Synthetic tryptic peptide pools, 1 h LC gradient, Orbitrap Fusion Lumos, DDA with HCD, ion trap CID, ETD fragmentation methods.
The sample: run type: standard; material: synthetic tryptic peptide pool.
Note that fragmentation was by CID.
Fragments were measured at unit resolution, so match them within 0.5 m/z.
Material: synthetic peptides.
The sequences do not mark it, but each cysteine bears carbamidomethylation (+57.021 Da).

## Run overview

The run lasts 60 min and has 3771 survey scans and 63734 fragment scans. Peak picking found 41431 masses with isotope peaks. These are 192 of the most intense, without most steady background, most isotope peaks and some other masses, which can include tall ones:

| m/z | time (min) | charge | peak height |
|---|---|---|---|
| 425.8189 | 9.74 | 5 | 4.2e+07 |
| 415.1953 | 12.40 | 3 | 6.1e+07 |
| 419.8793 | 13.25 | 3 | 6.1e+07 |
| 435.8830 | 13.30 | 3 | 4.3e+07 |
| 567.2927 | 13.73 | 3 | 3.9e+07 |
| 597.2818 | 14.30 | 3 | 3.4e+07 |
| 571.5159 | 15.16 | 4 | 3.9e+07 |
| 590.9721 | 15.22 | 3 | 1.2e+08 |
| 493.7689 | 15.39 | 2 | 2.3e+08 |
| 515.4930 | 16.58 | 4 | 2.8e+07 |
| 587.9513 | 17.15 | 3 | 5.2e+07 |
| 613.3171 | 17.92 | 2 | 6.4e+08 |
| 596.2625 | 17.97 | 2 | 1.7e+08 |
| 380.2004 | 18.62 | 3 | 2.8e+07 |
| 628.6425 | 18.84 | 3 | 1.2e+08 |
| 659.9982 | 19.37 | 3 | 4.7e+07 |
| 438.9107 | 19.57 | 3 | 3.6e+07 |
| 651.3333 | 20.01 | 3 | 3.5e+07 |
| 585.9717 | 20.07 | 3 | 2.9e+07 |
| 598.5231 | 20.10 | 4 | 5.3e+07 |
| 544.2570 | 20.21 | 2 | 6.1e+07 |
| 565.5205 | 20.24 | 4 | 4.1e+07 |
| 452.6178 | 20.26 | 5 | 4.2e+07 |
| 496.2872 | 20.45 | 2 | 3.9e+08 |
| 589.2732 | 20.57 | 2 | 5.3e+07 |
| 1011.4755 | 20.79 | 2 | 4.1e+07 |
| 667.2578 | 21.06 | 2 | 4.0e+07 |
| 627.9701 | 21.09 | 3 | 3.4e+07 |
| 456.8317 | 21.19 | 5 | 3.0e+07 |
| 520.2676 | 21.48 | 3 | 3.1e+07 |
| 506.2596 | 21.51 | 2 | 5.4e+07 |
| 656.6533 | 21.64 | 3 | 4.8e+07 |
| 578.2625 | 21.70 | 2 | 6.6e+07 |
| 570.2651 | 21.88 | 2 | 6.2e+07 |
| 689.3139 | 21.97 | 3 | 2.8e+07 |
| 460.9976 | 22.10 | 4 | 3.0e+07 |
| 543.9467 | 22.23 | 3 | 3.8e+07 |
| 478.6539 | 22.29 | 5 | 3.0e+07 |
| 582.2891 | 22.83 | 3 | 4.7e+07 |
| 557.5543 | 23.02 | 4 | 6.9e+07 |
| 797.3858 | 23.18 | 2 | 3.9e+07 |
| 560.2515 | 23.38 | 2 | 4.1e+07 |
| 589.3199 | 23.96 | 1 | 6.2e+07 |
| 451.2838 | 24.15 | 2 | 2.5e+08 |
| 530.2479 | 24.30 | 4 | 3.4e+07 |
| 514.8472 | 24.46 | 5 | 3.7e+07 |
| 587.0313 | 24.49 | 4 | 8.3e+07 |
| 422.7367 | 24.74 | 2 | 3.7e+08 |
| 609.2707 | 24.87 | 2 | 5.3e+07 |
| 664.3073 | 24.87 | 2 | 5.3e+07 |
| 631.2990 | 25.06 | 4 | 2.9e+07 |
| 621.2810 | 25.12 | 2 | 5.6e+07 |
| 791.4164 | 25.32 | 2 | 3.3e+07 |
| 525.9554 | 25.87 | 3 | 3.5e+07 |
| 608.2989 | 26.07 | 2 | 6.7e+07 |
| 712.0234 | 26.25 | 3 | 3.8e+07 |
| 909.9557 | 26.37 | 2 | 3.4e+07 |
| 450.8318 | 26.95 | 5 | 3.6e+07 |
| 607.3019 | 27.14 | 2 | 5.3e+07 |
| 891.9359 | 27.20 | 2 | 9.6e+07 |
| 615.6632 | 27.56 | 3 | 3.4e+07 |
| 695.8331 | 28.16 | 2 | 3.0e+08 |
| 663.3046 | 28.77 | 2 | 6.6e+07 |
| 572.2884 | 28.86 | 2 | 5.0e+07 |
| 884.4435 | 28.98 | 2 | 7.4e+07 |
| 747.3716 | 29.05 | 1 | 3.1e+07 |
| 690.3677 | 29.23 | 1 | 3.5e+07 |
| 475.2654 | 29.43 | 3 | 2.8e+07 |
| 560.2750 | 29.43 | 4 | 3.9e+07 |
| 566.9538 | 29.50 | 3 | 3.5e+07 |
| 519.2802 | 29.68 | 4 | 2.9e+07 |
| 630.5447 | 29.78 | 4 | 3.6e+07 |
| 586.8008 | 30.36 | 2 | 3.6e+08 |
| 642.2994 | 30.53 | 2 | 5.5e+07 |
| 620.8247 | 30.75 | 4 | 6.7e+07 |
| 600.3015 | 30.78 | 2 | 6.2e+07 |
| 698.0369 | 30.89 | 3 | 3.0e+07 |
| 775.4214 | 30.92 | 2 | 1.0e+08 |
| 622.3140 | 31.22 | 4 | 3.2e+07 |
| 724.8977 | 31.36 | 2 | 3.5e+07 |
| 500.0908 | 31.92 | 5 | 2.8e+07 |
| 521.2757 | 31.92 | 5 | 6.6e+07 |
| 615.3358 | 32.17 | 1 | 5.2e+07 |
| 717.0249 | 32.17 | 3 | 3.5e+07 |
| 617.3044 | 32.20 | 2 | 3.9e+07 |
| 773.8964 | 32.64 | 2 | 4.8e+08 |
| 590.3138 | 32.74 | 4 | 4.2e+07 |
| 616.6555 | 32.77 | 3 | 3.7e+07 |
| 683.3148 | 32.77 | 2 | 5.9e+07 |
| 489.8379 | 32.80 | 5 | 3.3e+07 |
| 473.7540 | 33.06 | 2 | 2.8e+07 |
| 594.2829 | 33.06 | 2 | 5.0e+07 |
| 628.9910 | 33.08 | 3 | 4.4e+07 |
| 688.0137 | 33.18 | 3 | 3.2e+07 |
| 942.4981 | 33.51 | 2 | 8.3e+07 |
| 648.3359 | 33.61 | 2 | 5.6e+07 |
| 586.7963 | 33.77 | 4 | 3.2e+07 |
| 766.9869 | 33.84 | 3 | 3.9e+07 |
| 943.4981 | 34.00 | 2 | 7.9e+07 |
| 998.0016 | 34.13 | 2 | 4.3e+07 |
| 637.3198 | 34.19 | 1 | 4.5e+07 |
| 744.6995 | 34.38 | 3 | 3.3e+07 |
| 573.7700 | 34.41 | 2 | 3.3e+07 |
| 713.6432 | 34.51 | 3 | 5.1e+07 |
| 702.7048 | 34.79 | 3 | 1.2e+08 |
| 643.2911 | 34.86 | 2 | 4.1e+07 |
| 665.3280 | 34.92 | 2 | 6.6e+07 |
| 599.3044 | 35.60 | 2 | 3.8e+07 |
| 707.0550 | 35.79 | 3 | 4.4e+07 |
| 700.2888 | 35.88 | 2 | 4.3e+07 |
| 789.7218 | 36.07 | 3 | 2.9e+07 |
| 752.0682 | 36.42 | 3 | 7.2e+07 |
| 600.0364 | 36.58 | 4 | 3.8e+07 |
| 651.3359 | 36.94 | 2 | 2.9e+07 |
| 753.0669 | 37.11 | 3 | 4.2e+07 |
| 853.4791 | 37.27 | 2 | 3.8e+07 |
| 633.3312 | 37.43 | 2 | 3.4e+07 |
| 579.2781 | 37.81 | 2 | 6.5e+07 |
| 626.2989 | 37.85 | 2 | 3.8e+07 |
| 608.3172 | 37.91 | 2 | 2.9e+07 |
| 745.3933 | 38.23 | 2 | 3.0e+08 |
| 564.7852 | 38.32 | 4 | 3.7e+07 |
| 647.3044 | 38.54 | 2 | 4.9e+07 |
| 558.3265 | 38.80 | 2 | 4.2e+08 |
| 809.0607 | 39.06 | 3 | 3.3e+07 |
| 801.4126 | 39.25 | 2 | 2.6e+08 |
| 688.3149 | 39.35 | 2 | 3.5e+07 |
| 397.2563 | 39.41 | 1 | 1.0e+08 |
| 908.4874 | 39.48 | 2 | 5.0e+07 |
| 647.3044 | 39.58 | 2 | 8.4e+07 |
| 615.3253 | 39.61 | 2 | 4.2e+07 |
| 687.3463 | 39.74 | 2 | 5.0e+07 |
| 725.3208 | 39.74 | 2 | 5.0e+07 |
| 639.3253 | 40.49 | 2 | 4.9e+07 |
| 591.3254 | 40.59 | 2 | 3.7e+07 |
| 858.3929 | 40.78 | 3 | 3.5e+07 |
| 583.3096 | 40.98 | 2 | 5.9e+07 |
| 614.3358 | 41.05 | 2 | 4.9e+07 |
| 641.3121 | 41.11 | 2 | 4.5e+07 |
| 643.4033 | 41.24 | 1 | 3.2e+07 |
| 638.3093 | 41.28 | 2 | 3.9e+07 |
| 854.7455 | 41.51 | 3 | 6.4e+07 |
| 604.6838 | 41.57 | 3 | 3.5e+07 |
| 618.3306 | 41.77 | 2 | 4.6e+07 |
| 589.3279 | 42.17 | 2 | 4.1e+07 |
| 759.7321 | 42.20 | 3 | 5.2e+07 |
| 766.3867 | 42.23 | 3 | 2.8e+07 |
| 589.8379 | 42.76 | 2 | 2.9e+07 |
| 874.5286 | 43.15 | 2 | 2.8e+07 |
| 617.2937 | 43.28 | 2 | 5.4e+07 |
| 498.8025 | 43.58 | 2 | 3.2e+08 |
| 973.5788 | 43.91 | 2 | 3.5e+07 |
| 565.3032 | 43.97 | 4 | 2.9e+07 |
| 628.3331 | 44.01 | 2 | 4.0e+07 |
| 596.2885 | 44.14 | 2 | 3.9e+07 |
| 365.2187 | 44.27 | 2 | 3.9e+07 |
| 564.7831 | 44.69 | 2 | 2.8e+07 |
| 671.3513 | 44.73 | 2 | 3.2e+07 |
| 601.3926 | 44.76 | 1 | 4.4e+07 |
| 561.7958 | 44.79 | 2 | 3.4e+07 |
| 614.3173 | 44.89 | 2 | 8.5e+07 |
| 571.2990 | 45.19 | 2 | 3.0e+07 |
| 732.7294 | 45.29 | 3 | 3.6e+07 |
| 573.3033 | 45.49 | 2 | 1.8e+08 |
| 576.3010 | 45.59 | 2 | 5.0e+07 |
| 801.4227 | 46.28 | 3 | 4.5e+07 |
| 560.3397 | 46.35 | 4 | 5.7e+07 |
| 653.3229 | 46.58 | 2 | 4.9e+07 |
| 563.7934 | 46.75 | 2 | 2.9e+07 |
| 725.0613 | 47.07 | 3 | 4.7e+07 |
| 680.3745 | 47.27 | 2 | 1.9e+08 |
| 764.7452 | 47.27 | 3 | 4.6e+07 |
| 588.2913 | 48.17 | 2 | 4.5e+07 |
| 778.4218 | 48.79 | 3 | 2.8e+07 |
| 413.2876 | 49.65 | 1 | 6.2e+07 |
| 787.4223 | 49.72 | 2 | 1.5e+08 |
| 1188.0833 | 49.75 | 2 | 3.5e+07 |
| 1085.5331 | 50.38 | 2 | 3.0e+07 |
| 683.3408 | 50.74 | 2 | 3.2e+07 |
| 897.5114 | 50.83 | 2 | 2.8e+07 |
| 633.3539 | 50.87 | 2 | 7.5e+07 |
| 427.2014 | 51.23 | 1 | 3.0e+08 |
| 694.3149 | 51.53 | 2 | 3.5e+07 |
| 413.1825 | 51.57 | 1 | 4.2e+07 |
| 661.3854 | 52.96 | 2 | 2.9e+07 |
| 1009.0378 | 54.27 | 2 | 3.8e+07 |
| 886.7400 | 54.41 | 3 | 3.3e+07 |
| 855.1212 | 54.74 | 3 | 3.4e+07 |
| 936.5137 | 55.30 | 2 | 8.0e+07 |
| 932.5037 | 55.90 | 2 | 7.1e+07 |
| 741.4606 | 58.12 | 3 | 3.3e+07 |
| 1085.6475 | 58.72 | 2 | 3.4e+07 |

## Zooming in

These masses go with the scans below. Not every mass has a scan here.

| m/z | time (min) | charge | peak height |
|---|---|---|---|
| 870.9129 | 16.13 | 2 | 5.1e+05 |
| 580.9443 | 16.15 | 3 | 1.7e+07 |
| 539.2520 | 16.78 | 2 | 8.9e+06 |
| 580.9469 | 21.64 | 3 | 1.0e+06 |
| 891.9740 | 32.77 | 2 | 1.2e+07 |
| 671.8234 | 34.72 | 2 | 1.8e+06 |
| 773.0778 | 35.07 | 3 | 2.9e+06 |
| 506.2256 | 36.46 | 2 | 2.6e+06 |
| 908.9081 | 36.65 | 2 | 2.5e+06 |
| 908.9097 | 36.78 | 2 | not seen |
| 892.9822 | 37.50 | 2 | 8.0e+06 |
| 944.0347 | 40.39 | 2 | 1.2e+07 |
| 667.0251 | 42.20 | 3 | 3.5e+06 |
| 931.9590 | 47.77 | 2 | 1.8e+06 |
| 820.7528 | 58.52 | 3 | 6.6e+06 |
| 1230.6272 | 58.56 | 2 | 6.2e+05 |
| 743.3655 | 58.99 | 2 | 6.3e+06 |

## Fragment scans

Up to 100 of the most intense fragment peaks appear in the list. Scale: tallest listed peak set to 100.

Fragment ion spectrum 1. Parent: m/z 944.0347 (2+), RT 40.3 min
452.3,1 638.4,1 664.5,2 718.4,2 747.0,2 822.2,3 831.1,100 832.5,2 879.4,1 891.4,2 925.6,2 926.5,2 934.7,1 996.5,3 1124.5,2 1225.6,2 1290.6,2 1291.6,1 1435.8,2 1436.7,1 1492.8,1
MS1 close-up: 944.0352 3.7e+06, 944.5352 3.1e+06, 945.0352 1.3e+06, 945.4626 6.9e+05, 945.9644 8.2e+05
Interpretation: LIPAGPITQGTTVSAYVAK - very likely
Interpreted peaks: [(638.4, "y6"), (996.5, "y10"), (1435.8, "y14"), (747.0, "y15^2"), (831.1, "y17^2"), (452.3, "b5"), (822.2, "y17-H2O^2"), (1436.7, "y14 isotope")]

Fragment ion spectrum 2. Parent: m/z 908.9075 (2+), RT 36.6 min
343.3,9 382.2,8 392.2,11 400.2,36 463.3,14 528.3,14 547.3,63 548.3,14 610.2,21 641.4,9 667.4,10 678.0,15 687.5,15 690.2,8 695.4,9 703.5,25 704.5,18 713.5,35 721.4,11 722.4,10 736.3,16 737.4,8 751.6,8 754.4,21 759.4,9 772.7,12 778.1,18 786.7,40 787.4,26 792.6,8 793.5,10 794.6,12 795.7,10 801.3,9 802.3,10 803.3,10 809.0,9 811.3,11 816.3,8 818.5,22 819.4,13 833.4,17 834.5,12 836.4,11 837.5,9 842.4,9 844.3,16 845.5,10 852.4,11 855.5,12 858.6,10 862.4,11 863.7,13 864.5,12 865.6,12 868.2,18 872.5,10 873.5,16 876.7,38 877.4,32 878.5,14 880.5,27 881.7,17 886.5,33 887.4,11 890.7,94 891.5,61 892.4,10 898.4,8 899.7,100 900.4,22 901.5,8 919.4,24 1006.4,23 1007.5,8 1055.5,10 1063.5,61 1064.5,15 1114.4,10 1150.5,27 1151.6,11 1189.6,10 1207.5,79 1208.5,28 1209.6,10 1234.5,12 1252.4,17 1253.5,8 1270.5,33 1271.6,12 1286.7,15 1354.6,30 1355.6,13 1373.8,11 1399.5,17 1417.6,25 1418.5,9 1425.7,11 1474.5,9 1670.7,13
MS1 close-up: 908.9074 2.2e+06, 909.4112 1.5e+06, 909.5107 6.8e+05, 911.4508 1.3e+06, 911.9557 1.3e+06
Interpretation: DEFAM(ox)GSGSTDGVFGPVK - near certain
Interpreted peaks: [(343.3, "y3"), (400.2, "y4"), (547.3, "y5"), (703.5, "y7"), (818.5, "y8"), (919.4, "y9"), (1006.4, "y10"), (1063.5, "y11"), (1150.5, "y12"), (1207.5, "y13"), (1354.6, "y14"), (678.0, "y14^2"), (1425.7, "y15"), (713.5, "y15^2"), (786.7, "y16^2"), (392.2, "b3"), (463.3, "b4"), (610.2, "b5"), (667.4, "b6"), (754.4, "b7"), (811.3, "b8"), (898.4, "b9"), (1114.4, "b11"), (1270.5, "b13"), (1417.6, "b14"), (1474.5, "b15"), (1670.7, "b17"), (1189.6, "y13-H2O"), (736.3, "b7-H2O"), (1252.4, "b13-H2O"), (1399.5, "b14-H2O"), (899.7, "prec-H2O^2"), (548.3, "y5 isotope"), (737.4, "b7-H2O isotope"), (819.4, "y8 isotope"), (1007.5, "y10 isotope"), (1064.5, "y11 isotope"), (1151.6, "y12 isotope"), (1208.5, "y13 isotope"), (1253.5, "b13-H2O isotope"), (1271.6, "b13 isotope"), (1355.6, "y14 isotope"), (1418.5, "b14 isotope")]

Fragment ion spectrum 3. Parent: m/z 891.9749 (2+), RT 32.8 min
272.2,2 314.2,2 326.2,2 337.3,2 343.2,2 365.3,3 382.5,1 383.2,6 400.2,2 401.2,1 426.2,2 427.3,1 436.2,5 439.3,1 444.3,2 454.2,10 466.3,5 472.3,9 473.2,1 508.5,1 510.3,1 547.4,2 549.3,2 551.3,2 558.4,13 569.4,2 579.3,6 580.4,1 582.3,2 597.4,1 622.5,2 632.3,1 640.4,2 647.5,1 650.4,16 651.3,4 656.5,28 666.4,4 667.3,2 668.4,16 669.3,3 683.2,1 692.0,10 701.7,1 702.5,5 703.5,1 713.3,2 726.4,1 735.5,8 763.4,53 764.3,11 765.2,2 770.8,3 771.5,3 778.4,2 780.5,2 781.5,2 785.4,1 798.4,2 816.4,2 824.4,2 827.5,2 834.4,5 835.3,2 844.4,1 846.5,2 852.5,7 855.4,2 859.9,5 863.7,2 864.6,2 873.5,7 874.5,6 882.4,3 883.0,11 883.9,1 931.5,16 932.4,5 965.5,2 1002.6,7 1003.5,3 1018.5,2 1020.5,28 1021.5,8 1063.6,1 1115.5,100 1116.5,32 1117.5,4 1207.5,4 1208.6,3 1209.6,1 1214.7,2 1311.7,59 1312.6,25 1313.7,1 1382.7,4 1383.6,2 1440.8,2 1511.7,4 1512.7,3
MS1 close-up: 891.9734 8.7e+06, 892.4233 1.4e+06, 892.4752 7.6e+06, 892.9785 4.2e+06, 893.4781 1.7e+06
Interpretation: ELASAPVPSPAPPPEAPR - near certain
Interpreted peaks: [(272.2, "y2"), (666.4, "y6"), (763.4, "y7"), (931.5, "y9"), (466.3, "y9^2"), (1115.5, "y11"), (558.4, "y11^2"), (656.5, "y13^2"), (1382.7, "y14"), (692.0, "y14^2"), (735.5, "y15^2"), (770.8, "y16^2"), (668.4, "b7"), (852.5, "b9"), (1020.5, "b11"), (1440.8, "b15"), (1511.7, "b16"), (816.4, "y8-H2O"), (383.2, "b4-H2O"), (650.4, "b7-H2O"), (1002.6, "b11-H2O"), (640.4, "a7"), (824.4, "a9"), (454.2, "b5-H2O or y4-H2O"), (472.3, "y4 or b5"), (1311.7, "y13 or b14"), (883.0, "prec-H2O^2"), (667.3, "y6 isotope"), (669.3, "b7 isotope"), (764.3, "y7 isotope"), (932.4, "y9 isotope"), (1021.5, "b11 isotope"), (1116.5, "y11 isotope"), (1383.6, "y14 isotope"), (1512.7, "b16 isotope")]

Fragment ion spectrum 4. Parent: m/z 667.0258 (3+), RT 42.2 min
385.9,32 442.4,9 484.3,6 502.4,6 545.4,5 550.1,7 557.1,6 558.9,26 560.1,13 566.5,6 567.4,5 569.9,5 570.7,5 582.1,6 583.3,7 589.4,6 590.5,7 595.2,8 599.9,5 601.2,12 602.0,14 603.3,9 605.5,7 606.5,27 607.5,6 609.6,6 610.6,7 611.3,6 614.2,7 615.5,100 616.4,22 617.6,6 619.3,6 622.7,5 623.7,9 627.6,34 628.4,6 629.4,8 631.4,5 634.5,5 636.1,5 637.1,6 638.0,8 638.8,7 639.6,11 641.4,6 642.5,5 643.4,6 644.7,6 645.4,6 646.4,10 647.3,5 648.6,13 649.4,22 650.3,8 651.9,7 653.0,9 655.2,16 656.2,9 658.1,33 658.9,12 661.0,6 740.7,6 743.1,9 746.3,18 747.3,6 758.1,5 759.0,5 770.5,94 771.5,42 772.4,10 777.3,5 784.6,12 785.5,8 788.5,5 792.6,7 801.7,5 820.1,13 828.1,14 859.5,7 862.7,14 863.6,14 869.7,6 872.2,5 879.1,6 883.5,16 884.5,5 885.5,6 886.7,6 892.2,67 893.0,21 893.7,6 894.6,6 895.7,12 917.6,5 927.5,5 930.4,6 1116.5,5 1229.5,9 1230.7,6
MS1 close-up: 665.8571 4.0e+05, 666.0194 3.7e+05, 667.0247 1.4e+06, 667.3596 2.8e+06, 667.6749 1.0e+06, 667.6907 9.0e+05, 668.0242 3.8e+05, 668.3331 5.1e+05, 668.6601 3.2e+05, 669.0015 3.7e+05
Interpretation: SEGSASKVPCILPIIENGK - near certain
Interpreted peaks: [(770.5, "y7"), (385.9, "y7^2"), (883.5, "y8"), (442.4, "y8^2"), (627.6, "y11^2"), (784.6, "y14^2"), (820.1, "y15^2"), (892.2, "y17^2"), (595.2, "y17^3"), (746.3, "b8"), (1116.5, "b11"), (558.9, "b11^2"), (1229.5, "b12"), (615.5, "b12^2"), (606.5, "b12-H2O^2"), (747.3, "b8 isotope"), (771.5, "y7 isotope"), (884.5, "y8 isotope"), (1230.7, "b12 isotope")]

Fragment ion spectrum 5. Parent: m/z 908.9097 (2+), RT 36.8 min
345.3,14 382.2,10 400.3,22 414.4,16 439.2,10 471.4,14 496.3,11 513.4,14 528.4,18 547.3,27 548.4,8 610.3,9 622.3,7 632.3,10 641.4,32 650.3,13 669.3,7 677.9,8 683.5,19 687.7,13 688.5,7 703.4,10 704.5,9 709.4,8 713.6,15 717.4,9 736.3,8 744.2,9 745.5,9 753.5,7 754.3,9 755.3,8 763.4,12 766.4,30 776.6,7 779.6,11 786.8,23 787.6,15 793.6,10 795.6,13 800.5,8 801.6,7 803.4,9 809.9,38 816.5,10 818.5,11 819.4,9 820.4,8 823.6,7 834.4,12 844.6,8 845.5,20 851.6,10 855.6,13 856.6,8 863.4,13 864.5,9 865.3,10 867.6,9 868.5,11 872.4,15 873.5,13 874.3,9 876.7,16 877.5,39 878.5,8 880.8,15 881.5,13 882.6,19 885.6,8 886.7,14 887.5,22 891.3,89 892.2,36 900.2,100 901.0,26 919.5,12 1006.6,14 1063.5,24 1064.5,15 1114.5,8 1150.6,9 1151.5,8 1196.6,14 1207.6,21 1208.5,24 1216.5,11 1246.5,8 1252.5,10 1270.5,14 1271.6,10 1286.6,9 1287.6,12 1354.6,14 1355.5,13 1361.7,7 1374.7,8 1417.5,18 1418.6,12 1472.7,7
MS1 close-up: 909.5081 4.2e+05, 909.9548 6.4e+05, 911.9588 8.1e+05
The same precursor as scan 2 and at about the same time. Shared peaks include scan 2's y9, y10, y11, y12, y13, y14, y14^2 and y15^2.
Interpretation: DEFAM(ox)GSGSTDGVFGPVK - near certain
Interpreted peaks: [(400.3, "y4"), (547.3, "y5"), (703.4, "y7"), (818.5, "y8"), (919.5, "y9"), (1006.6, "y10"), (1063.5, "y11"), (1150.6, "y12"), (1207.6, "y13"), (1354.6, "y14"), (677.9, "y14^2"), (713.6, "y15^2"), (851.6, "y17^2"), (610.3, "b5"), (754.3, "b7"), (1114.5, "b11"), (1270.5, "b13"), (1417.5, "b14"), (800.5, "y8-H2O"), (736.3, "b7-H2O"), (1252.5, "b13-H2O"), (900.2, "prec-H2O^2"), (548.4, "y5 isotope"), (1064.5, "y11 isotope"), (1151.5, "y12 isotope"), (1271.6, "b13 isotope"), (1355.5, "y14 isotope"), (1418.6, "b14 isotope")]

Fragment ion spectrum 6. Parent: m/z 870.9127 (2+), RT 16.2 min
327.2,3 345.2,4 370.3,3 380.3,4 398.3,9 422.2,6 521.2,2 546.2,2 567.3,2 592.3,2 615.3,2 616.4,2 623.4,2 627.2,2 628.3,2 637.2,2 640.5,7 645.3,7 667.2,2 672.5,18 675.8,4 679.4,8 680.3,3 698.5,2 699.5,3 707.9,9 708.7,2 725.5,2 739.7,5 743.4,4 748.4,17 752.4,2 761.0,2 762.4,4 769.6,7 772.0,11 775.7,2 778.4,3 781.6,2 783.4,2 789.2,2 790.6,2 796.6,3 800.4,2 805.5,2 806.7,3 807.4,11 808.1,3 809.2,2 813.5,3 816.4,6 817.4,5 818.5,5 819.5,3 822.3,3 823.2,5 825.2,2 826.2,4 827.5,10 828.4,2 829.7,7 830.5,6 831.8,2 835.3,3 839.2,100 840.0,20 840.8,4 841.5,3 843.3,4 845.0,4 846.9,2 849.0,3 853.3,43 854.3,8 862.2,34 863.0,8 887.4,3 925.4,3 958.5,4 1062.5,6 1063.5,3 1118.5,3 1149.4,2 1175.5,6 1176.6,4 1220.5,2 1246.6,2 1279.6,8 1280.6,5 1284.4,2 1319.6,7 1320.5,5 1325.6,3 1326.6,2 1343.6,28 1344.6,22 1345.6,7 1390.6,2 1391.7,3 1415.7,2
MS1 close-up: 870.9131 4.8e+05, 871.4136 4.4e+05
Interpretation: PTGAAPAGCAAHSAVAM(ox)GK - near certain
Interpreted peaks: [(422.2, "y4"), (521.2, "y5"), (592.3, "y6"), (679.4, "y7"), (816.4, "y8"), (887.4, "y9"), (958.5, "y10"), (1118.5, "y11"), (1175.5, "y12"), (1246.6, "y13"), (1343.6, "y14"), (672.5, "y14^2"), (707.9, "y15^2"), (772.0, "y17^2"), (327.2, "b4"), (398.3, "b5"), (623.4, "b8"), (783.4, "b9"), (925.4, "b11"), (1062.5, "b12"), (1220.5, "b14"), (1319.6, "b15"), (1390.6, "b16"), (1325.6, "y14-H2O"), (380.3, "b5-H2O"), (370.3, "a5"), (862.2, "prec-H2O^2"), (680.3, "y7 isotope"), (1063.5, "b12 isotope"), (1176.6, "y12 isotope"), (1320.5, "b15 isotope"), (1344.6, "y14 isotope")]

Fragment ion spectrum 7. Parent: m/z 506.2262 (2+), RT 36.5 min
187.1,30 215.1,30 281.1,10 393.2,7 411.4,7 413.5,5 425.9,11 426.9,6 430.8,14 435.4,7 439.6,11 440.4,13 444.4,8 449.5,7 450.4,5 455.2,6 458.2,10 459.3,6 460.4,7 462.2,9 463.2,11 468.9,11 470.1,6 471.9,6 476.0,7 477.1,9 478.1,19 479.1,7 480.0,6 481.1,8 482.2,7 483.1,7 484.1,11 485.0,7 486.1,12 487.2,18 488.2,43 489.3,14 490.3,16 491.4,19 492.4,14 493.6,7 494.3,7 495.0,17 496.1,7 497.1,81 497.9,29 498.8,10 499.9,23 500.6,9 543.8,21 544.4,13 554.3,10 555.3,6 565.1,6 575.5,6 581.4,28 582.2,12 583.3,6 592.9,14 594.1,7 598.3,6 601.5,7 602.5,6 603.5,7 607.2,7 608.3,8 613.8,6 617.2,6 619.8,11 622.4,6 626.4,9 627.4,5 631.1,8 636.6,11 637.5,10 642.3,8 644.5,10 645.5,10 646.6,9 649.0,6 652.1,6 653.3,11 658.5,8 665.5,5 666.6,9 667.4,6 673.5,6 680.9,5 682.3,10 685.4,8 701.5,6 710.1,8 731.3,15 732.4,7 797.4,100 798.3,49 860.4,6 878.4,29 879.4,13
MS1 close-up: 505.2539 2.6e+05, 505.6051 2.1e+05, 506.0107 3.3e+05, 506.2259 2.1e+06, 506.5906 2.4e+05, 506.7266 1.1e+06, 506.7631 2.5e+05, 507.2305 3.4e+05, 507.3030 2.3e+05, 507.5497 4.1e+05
Interpretation: DVDKWSFD - near certain
Interpreted peaks: [(281.1, "y2"), (554.3, "y4"), (682.3, "y5"), (797.4, "y6"), (215.1, "b2"), (458.2, "b4"), (644.5, "b5"), (731.3, "b6"), (878.4, "b7"), (860.4, "b7-H2O"), (187.1, "a2"), (497.1, "prec-H2O^2"), (732.4, "b6 isotope"), (798.3, "y6 isotope"), (879.4, "b7 isotope")]

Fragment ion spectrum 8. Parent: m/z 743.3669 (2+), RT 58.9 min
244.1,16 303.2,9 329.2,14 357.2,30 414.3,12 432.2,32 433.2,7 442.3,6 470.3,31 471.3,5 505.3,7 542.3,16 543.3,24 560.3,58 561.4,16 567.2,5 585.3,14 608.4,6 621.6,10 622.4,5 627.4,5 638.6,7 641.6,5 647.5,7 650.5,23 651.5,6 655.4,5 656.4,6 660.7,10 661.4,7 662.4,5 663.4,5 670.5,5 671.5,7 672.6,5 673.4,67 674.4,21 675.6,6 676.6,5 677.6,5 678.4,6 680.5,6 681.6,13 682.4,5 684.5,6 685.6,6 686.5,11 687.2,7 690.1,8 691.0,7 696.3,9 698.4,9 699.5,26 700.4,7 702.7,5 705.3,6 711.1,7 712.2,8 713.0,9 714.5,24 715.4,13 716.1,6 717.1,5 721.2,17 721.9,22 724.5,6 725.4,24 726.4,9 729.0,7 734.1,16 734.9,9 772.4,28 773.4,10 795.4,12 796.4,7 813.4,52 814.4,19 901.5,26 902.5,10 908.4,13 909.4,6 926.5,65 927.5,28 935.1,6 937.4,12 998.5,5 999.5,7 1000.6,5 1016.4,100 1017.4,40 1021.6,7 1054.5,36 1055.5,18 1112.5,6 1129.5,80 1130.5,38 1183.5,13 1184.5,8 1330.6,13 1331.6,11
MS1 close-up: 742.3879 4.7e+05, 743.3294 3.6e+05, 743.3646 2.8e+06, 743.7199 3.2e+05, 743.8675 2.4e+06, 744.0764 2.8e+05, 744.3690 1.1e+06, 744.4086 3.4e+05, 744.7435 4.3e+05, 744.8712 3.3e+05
Interpretation: DAGLLDEVIQEFH - near certain
Interpreted peaks: [(303.2, "y2"), (432.2, "y3"), (560.3, "y4"), (673.4, "y5"), (772.4, "y6"), (901.5, "y7"), (1016.4, "y8"), (1129.5, "y9"), (650.5, "y11^2"), (244.1, "b3"), (357.2, "b4"), (470.3, "b5"), (585.3, "b6"), (714.5, "b7"), (813.4, "b8"), (926.5, "b9"), (1054.5, "b10"), (1183.5, "b11"), (1330.6, "b12"), (414.3, "y3-H2O"), (542.3, "y4-H2O"), (543.3, "y4-NH3"), (655.4, "y5-H2O"), (656.4, "y5-NH3"), (998.5, "y8-H2O"), (999.5, "y8-NH3"), (1112.5, "y9-NH3"), (567.2, "b6-H2O"), (696.3, "b7-H2O"), (795.4, "b8-H2O"), (908.4, "b9-H2O"), (329.2, "a4"), (442.3, "a5"), (433.2, "y3 isotope"), (471.3, "b5 isotope"), (561.4, "y4 isotope"), (674.4, "y5 isotope"), (715.4, "b7 isotope"), (773.4, "y6 isotope"), (796.4, "b8-H2O isotope"), (814.4, "b8 isotope"), (902.5, "y7 isotope"), (909.4, "b9-H2O isotope"), (927.5, "b9 isotope"), (1000.6, "y8-NH3 isotope"), (1017.4, "y8 isotope"), (1055.5, "b10 isotope"), (1130.5, "y9 isotope"), (1184.5, "b11 isotope"), (1331.6, "b12 isotope")]

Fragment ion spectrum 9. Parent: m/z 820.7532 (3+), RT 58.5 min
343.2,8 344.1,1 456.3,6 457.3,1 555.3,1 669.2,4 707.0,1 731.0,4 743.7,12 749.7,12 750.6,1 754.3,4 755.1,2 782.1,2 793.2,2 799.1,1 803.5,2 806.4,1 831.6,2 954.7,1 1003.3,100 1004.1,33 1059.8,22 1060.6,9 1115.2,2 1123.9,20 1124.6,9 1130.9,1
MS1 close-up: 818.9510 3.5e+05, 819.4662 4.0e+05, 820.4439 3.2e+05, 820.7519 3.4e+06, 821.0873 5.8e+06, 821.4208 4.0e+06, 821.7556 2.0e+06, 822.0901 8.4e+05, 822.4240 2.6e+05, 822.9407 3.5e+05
Interpretation: DVQIPFVVELEVLDGHDPEPGR - very likely
Interpreted peaks: [(1003.3, "y18^2"), (669.2, "y18^3"), (1059.8, "y19^2"), (1123.9, "y20^2"), (749.7, "y20^3"), (343.2, "b3"), (456.3, "b4"), (457.3, "b4 isotope")]

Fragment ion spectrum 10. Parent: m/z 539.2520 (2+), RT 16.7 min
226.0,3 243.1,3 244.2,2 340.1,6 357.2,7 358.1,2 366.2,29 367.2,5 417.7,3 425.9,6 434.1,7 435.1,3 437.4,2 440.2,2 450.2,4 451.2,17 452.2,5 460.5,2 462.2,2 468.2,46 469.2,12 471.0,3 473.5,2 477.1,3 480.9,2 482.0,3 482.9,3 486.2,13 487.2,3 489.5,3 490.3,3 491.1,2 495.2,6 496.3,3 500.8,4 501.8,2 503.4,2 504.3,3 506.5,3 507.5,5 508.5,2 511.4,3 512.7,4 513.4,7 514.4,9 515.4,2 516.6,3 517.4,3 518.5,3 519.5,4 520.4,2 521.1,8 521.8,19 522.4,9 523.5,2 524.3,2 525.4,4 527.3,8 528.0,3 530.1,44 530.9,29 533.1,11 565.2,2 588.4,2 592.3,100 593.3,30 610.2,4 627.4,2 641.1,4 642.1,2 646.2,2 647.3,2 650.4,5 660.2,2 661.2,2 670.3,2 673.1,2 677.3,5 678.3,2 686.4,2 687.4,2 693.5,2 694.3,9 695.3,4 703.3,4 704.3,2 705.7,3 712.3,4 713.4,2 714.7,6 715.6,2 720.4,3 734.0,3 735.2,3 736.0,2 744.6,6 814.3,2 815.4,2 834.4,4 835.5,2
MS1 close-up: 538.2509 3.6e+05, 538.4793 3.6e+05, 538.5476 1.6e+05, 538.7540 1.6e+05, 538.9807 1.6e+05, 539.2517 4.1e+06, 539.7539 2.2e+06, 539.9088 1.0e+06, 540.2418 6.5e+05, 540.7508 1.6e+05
Interpretation: ENNQPEPLH - near certain
Interpreted peaks: [(366.2, "y3"), (495.2, "y4"), (592.3, "y5"), (720.4, "y6"), (834.4, "y7"), (486.2, "b4"), (712.3, "b6"), (226.0, "b2-H2O"), (340.1, "b3-H2O"), (468.2, "b4-H2O"), (694.3, "b6-H2O"), (530.1, "prec-H2O^2"), (367.2, "y3 isotope"), (487.2, "b4 isotope"), (593.3, "y5 isotope"), (713.4, "b6 isotope"), (835.5, "y7 isotope")]

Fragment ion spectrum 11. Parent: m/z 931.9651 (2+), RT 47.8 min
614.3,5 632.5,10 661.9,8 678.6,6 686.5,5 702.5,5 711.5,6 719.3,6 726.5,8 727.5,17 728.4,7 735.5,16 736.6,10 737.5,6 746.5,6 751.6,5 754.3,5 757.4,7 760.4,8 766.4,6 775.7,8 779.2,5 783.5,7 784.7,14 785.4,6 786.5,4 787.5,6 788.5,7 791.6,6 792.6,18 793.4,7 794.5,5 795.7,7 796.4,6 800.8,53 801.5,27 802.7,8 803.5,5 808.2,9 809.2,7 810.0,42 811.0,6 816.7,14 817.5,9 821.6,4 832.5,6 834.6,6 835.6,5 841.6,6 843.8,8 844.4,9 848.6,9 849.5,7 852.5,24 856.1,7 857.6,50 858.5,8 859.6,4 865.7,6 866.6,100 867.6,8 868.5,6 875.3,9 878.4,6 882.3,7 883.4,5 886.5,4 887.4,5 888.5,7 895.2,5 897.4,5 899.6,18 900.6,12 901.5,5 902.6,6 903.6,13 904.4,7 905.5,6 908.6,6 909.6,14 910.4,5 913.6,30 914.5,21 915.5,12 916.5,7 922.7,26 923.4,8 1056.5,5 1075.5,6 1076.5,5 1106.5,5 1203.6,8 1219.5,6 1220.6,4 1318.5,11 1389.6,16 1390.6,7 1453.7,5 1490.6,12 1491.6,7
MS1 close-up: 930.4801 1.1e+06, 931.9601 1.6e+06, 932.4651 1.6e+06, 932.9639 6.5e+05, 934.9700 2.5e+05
Interpretation: VYFPHLSACQDATQLL - very likely
Interpreted peaks: [(788.5, "y7"), (1106.5, "y10"), (1219.5, "y11"), (1453.7, "y13"), (727.5, "y13^2"), (800.8, "y14^2"), (757.4, "b6"), (844.4, "b7"), (1075.5, "b9"), (1203.6, "b10"), (1318.5, "b11"), (1389.6, "b12"), (1490.6, "b13"), (810.0, "b14^2"), (866.6, "b15^2"), (897.4, "b8-H2O"), (857.6, "b15-H2O^2"), (1076.5, "b9 isotope"), (1220.6, "y11 isotope"), (1390.6, "b12 isotope"), (1491.6, "b13 isotope")]

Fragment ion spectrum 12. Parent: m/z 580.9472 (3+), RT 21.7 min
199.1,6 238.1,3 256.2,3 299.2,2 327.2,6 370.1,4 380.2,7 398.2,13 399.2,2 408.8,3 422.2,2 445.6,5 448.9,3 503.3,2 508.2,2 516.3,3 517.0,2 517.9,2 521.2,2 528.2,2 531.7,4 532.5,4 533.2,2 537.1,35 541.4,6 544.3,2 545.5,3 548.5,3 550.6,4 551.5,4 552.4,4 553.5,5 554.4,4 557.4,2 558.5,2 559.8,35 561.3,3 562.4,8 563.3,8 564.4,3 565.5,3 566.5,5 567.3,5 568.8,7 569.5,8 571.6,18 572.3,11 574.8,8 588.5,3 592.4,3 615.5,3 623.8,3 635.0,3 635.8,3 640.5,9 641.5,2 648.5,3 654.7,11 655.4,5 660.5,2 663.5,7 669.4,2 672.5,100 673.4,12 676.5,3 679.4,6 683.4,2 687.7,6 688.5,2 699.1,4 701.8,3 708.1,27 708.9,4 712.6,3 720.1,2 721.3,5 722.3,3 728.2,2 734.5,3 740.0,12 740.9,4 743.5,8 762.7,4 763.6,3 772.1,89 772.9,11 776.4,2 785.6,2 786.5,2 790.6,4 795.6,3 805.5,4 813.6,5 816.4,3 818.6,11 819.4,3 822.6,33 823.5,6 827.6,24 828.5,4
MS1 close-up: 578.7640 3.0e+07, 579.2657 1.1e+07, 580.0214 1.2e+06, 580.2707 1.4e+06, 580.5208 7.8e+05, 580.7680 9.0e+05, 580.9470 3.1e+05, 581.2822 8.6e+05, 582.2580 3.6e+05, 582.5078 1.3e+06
Same neutral mass as scan 6, in a different charge state, but 6 min later. The peaks in common include scan 6's y4, y5, y6, y7, y8, y14^2, y15^2 and y17^2.
Interpretation: PTGAAPAGCAAHSAVAM(ox)GK - near certain
Interpreted peaks: [(422.2, "y4"), (521.2, "y5"), (592.4, "y6"), (679.4, "y7"), (816.4, "y8"), (559.8, "y11^2"), (672.5, "y14^2"), (708.1, "y15^2"), (743.5, "y16^2"), (772.1, "y17^2"), (822.6, "y18^2"), (199.1, "b2"), (256.2, "b3"), (327.2, "b4"), (398.2, "b5"), (399.2, "b5 isotope")]

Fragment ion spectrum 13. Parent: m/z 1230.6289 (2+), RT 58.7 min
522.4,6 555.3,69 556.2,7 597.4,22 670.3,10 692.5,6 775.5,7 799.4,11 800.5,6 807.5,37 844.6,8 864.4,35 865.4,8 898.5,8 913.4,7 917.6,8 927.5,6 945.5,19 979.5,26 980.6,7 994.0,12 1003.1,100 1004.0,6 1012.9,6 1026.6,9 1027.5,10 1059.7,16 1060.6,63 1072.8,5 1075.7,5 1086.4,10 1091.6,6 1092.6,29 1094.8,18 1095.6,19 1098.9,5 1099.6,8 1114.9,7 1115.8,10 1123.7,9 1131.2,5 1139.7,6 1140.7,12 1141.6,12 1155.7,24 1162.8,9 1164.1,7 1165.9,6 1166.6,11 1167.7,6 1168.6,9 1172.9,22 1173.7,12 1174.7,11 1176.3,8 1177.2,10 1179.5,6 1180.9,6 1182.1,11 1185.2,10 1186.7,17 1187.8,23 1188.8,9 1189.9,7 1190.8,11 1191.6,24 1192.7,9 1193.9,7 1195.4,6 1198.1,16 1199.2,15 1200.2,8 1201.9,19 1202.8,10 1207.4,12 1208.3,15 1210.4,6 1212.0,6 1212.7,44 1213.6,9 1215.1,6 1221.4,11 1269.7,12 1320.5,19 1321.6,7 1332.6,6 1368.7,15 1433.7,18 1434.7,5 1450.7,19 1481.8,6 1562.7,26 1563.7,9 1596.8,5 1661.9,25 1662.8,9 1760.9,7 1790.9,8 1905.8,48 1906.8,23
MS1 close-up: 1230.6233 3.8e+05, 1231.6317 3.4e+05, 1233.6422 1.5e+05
Interpretation: DVQIPFVVELEVLDGHDPEPGR - near certain
Interpreted peaks: [(555.3, "y5"), (670.3, "y6"), (807.5, "y7"), (864.4, "y8"), (979.5, "y9"), (1092.6, "y10"), (1191.6, "y11"), (1320.5, "y12"), (1433.7, "y13"), (1562.7, "y14"), (1661.9, "y15"), (1760.9, "y16"), (1003.1, "y18^2"), (1059.7, "y19^2"), (799.4, "b7"), (898.5, "b8"), (1027.5, "b9"), (1140.7, "b10"), (1269.7, "b11"), (1368.7, "b12"), (1481.8, "b13"), (1596.8, "b14"), (1790.9, "b16"), (1905.8, "b17"), (1164.1, "y21-H2O^2"), (1123.7, "b10-NH3 or y20^2"), (556.2, "y5 isotope"), (800.5, "b7 isotope"), (865.4, "y8 isotope"), (980.6, "y9 isotope"), (1192.7, "y11 isotope"), (1321.6, "y12 isotope"), (1434.7, "y13 isotope"), (1563.7, "y14 isotope"), (1662.8, "y15 isotope"), (1906.8, "b17 isotope")]

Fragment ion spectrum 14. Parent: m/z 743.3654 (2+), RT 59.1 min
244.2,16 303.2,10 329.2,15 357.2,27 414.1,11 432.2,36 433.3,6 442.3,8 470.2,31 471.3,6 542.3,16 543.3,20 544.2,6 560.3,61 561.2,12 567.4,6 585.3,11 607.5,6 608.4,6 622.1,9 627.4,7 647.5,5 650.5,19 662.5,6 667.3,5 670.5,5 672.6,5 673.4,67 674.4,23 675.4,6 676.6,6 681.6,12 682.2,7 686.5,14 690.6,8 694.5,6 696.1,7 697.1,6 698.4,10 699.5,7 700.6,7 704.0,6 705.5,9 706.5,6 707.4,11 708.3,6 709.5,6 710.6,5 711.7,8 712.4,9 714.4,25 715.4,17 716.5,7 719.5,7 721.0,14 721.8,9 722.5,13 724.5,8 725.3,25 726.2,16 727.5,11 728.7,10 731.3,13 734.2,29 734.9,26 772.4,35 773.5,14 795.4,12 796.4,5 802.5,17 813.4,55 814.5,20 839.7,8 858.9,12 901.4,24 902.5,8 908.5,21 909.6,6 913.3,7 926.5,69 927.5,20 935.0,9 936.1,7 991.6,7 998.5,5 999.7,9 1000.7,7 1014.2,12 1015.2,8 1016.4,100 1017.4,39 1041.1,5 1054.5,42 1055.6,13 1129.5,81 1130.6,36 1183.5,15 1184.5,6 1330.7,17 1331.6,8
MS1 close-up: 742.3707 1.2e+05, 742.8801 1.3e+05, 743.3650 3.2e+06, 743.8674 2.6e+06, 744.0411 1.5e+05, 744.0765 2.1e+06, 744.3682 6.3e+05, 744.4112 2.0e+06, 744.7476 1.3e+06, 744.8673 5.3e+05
The same precursor as scan 8 and at about the same time. The peaks in common include that scan's y3, y4, y5, y6, y7, y8, y9 and y11^2.
Interpretation: DAGLLDEVIQEFH - near certain
Interpreted peaks: [(303.2, "y2"), (432.2, "y3"), (560.3, "y4"), (673.4, "y5"), (772.4, "y6"), (901.4, "y7"), (1016.4, "y8"), (1129.5, "y9"), (622.1, "y10^2"), (650.5, "y11^2"), (244.2, "b3"), (357.2, "b4"), (470.2, "b5"), (585.3, "b6"), (714.4, "b7"), (813.4, "b8"), (926.5, "b9"), (1054.5, "b10"), (1183.5, "b11"), (1330.7, "b12"), (543.3, "y4-NH3"), (998.5, "y8-H2O"), (567.4, "b6-H2O"), (795.4, "b8-H2O"), (908.5, "b9-H2O"), (329.2, "a4"), (442.3, "a5"), (433.3, "y3 isotope"), (471.3, "b5 isotope"), (544.2, "y4-NH3 isotope"), (561.2, "y4 isotope"), (674.4, "y5 isotope"), (773.5, "y6 isotope"), (796.4, "b8-H2O isotope"), (814.5, "b8 isotope"), (902.5, "y7 isotope"), (909.6, "b9-H2O isotope"), (927.5, "b9 isotope"), (1017.4, "y8 isotope"), (1055.6, "b10 isotope"), (1130.6, "y9 isotope"), (1184.5, "b11 isotope"), (1331.6, "b12 isotope")]

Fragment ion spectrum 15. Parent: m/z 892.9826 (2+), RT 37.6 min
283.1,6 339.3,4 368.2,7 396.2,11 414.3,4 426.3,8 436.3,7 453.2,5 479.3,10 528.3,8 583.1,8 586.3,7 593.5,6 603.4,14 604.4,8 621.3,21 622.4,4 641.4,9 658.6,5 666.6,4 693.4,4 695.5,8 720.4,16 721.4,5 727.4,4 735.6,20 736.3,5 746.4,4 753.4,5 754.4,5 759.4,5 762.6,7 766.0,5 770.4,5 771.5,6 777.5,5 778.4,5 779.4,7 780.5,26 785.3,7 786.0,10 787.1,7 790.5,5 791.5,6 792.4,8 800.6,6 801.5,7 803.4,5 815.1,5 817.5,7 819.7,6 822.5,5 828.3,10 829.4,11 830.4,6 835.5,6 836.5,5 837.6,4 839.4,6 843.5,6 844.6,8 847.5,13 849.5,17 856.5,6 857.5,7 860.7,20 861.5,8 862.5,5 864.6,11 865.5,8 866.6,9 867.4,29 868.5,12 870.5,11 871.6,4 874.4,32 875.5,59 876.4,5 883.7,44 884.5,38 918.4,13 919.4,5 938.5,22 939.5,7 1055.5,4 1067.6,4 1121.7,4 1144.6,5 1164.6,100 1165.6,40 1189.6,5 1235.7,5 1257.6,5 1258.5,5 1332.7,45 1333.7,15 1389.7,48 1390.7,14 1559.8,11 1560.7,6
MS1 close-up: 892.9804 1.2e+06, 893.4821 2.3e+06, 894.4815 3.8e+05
Interpretation: QGLGPPAPEAPELGGPGLK - near certain
Interpreted peaks: [(414.3, "y4"), (528.3, "y6"), (641.4, "y7"), (770.4, "y8"), (867.4, "y9"), (938.5, "y10"), (1067.6, "y11"), (1164.6, "y12"), (1235.7, "y13"), (1332.7, "y14"), (800.6, "y17^2"), (621.3, "b7"), (847.5, "b9"), (918.4, "b10"), (1144.6, "b12"), (1257.6, "b13"), (396.2, "y4-H2O"), (753.4, "y8-NH3"), (849.5, "y9-H2O"), (436.3, "b5-NH3"), (603.4, "b7-H2O"), (829.4, "b9-H2O"), (883.7, "prec-H2O^2"), (622.4, "b7 isotope"), (868.5, "y9 isotope"), (919.4, "b10 isotope"), (939.5, "y10 isotope"), (1165.6, "y12 isotope"), (1333.7, "y14 isotope")]

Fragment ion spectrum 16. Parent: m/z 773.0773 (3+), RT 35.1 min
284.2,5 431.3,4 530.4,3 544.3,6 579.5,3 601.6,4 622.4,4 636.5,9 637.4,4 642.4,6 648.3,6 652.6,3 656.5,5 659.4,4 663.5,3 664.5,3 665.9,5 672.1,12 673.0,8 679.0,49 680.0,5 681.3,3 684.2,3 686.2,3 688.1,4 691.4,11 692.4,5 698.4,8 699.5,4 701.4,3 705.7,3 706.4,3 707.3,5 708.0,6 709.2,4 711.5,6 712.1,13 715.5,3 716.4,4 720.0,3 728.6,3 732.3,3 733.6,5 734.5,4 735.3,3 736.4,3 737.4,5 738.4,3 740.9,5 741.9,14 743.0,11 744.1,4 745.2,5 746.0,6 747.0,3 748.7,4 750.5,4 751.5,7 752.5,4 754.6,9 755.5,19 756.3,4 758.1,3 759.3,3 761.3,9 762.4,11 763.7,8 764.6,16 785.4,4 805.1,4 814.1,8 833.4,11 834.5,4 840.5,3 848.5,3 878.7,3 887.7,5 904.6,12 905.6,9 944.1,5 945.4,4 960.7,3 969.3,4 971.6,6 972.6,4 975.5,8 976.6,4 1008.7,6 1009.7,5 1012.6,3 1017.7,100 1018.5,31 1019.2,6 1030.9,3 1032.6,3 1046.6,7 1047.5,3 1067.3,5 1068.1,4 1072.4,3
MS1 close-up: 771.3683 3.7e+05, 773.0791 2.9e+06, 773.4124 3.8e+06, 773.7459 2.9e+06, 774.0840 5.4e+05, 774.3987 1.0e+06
Interpretation: PVSPQLQQQHQAAAAAFLQQR - near certain
Interpreted peaks: [(431.3, "y3"), (544.3, "y4"), (691.4, "y5"), (762.4, "y6"), (833.4, "y7"), (904.6, "y8"), (975.5, "y9"), (1046.6, "y10"), (1017.7, "y18^2"), (679.0, "y18^3"), (284.2, "b3"), (622.4, "b6"), (636.5, "b11^2"), (672.1, "b12^2"), (814.1, "b16^2"), (692.4, "y5 isotope"), (834.5, "y7 isotope"), (976.6, "y9 isotope"), (1047.5, "y10 isotope")]

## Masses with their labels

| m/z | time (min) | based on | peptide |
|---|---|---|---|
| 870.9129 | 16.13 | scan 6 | PTGAAPAGCAAHSAVAM(ox)GK |
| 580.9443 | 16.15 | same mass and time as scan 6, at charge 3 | PTGAAPAGCAAHSAVAM(ox)GK |
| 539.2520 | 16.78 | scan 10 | ENNQPEPLH |
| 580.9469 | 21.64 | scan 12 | PTGAAPAGCAAHSAVAM(ox)GK |
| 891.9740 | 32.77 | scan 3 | ELASAPVPSPAPPPEAPR |
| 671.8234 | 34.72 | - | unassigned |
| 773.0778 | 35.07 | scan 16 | PVSPQLQQQHQAAAAAFLQQR |
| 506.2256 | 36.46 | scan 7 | DVDKWSFD |
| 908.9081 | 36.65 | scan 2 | DEFAM(ox)GSGSTDGVFGPVK |
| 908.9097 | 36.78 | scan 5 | DEFAM(ox)GSGSTDGVFGPVK |
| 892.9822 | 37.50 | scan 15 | QGLGPPAPEAPELGGPGLK |
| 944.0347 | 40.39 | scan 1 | LIPAGPITQGTTVSAYVAK |
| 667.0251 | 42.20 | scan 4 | SEGSASKVPCILPIIENGK |
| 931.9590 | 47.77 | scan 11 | VYFPHLSACQDATQLL |
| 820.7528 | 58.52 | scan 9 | DVQIPFVVELEVLDGHDPEPGR |
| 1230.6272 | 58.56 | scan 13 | DVQIPFVVELEVLDGHDPEPGR |
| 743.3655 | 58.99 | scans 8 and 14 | DAGLLDEVIQEFH |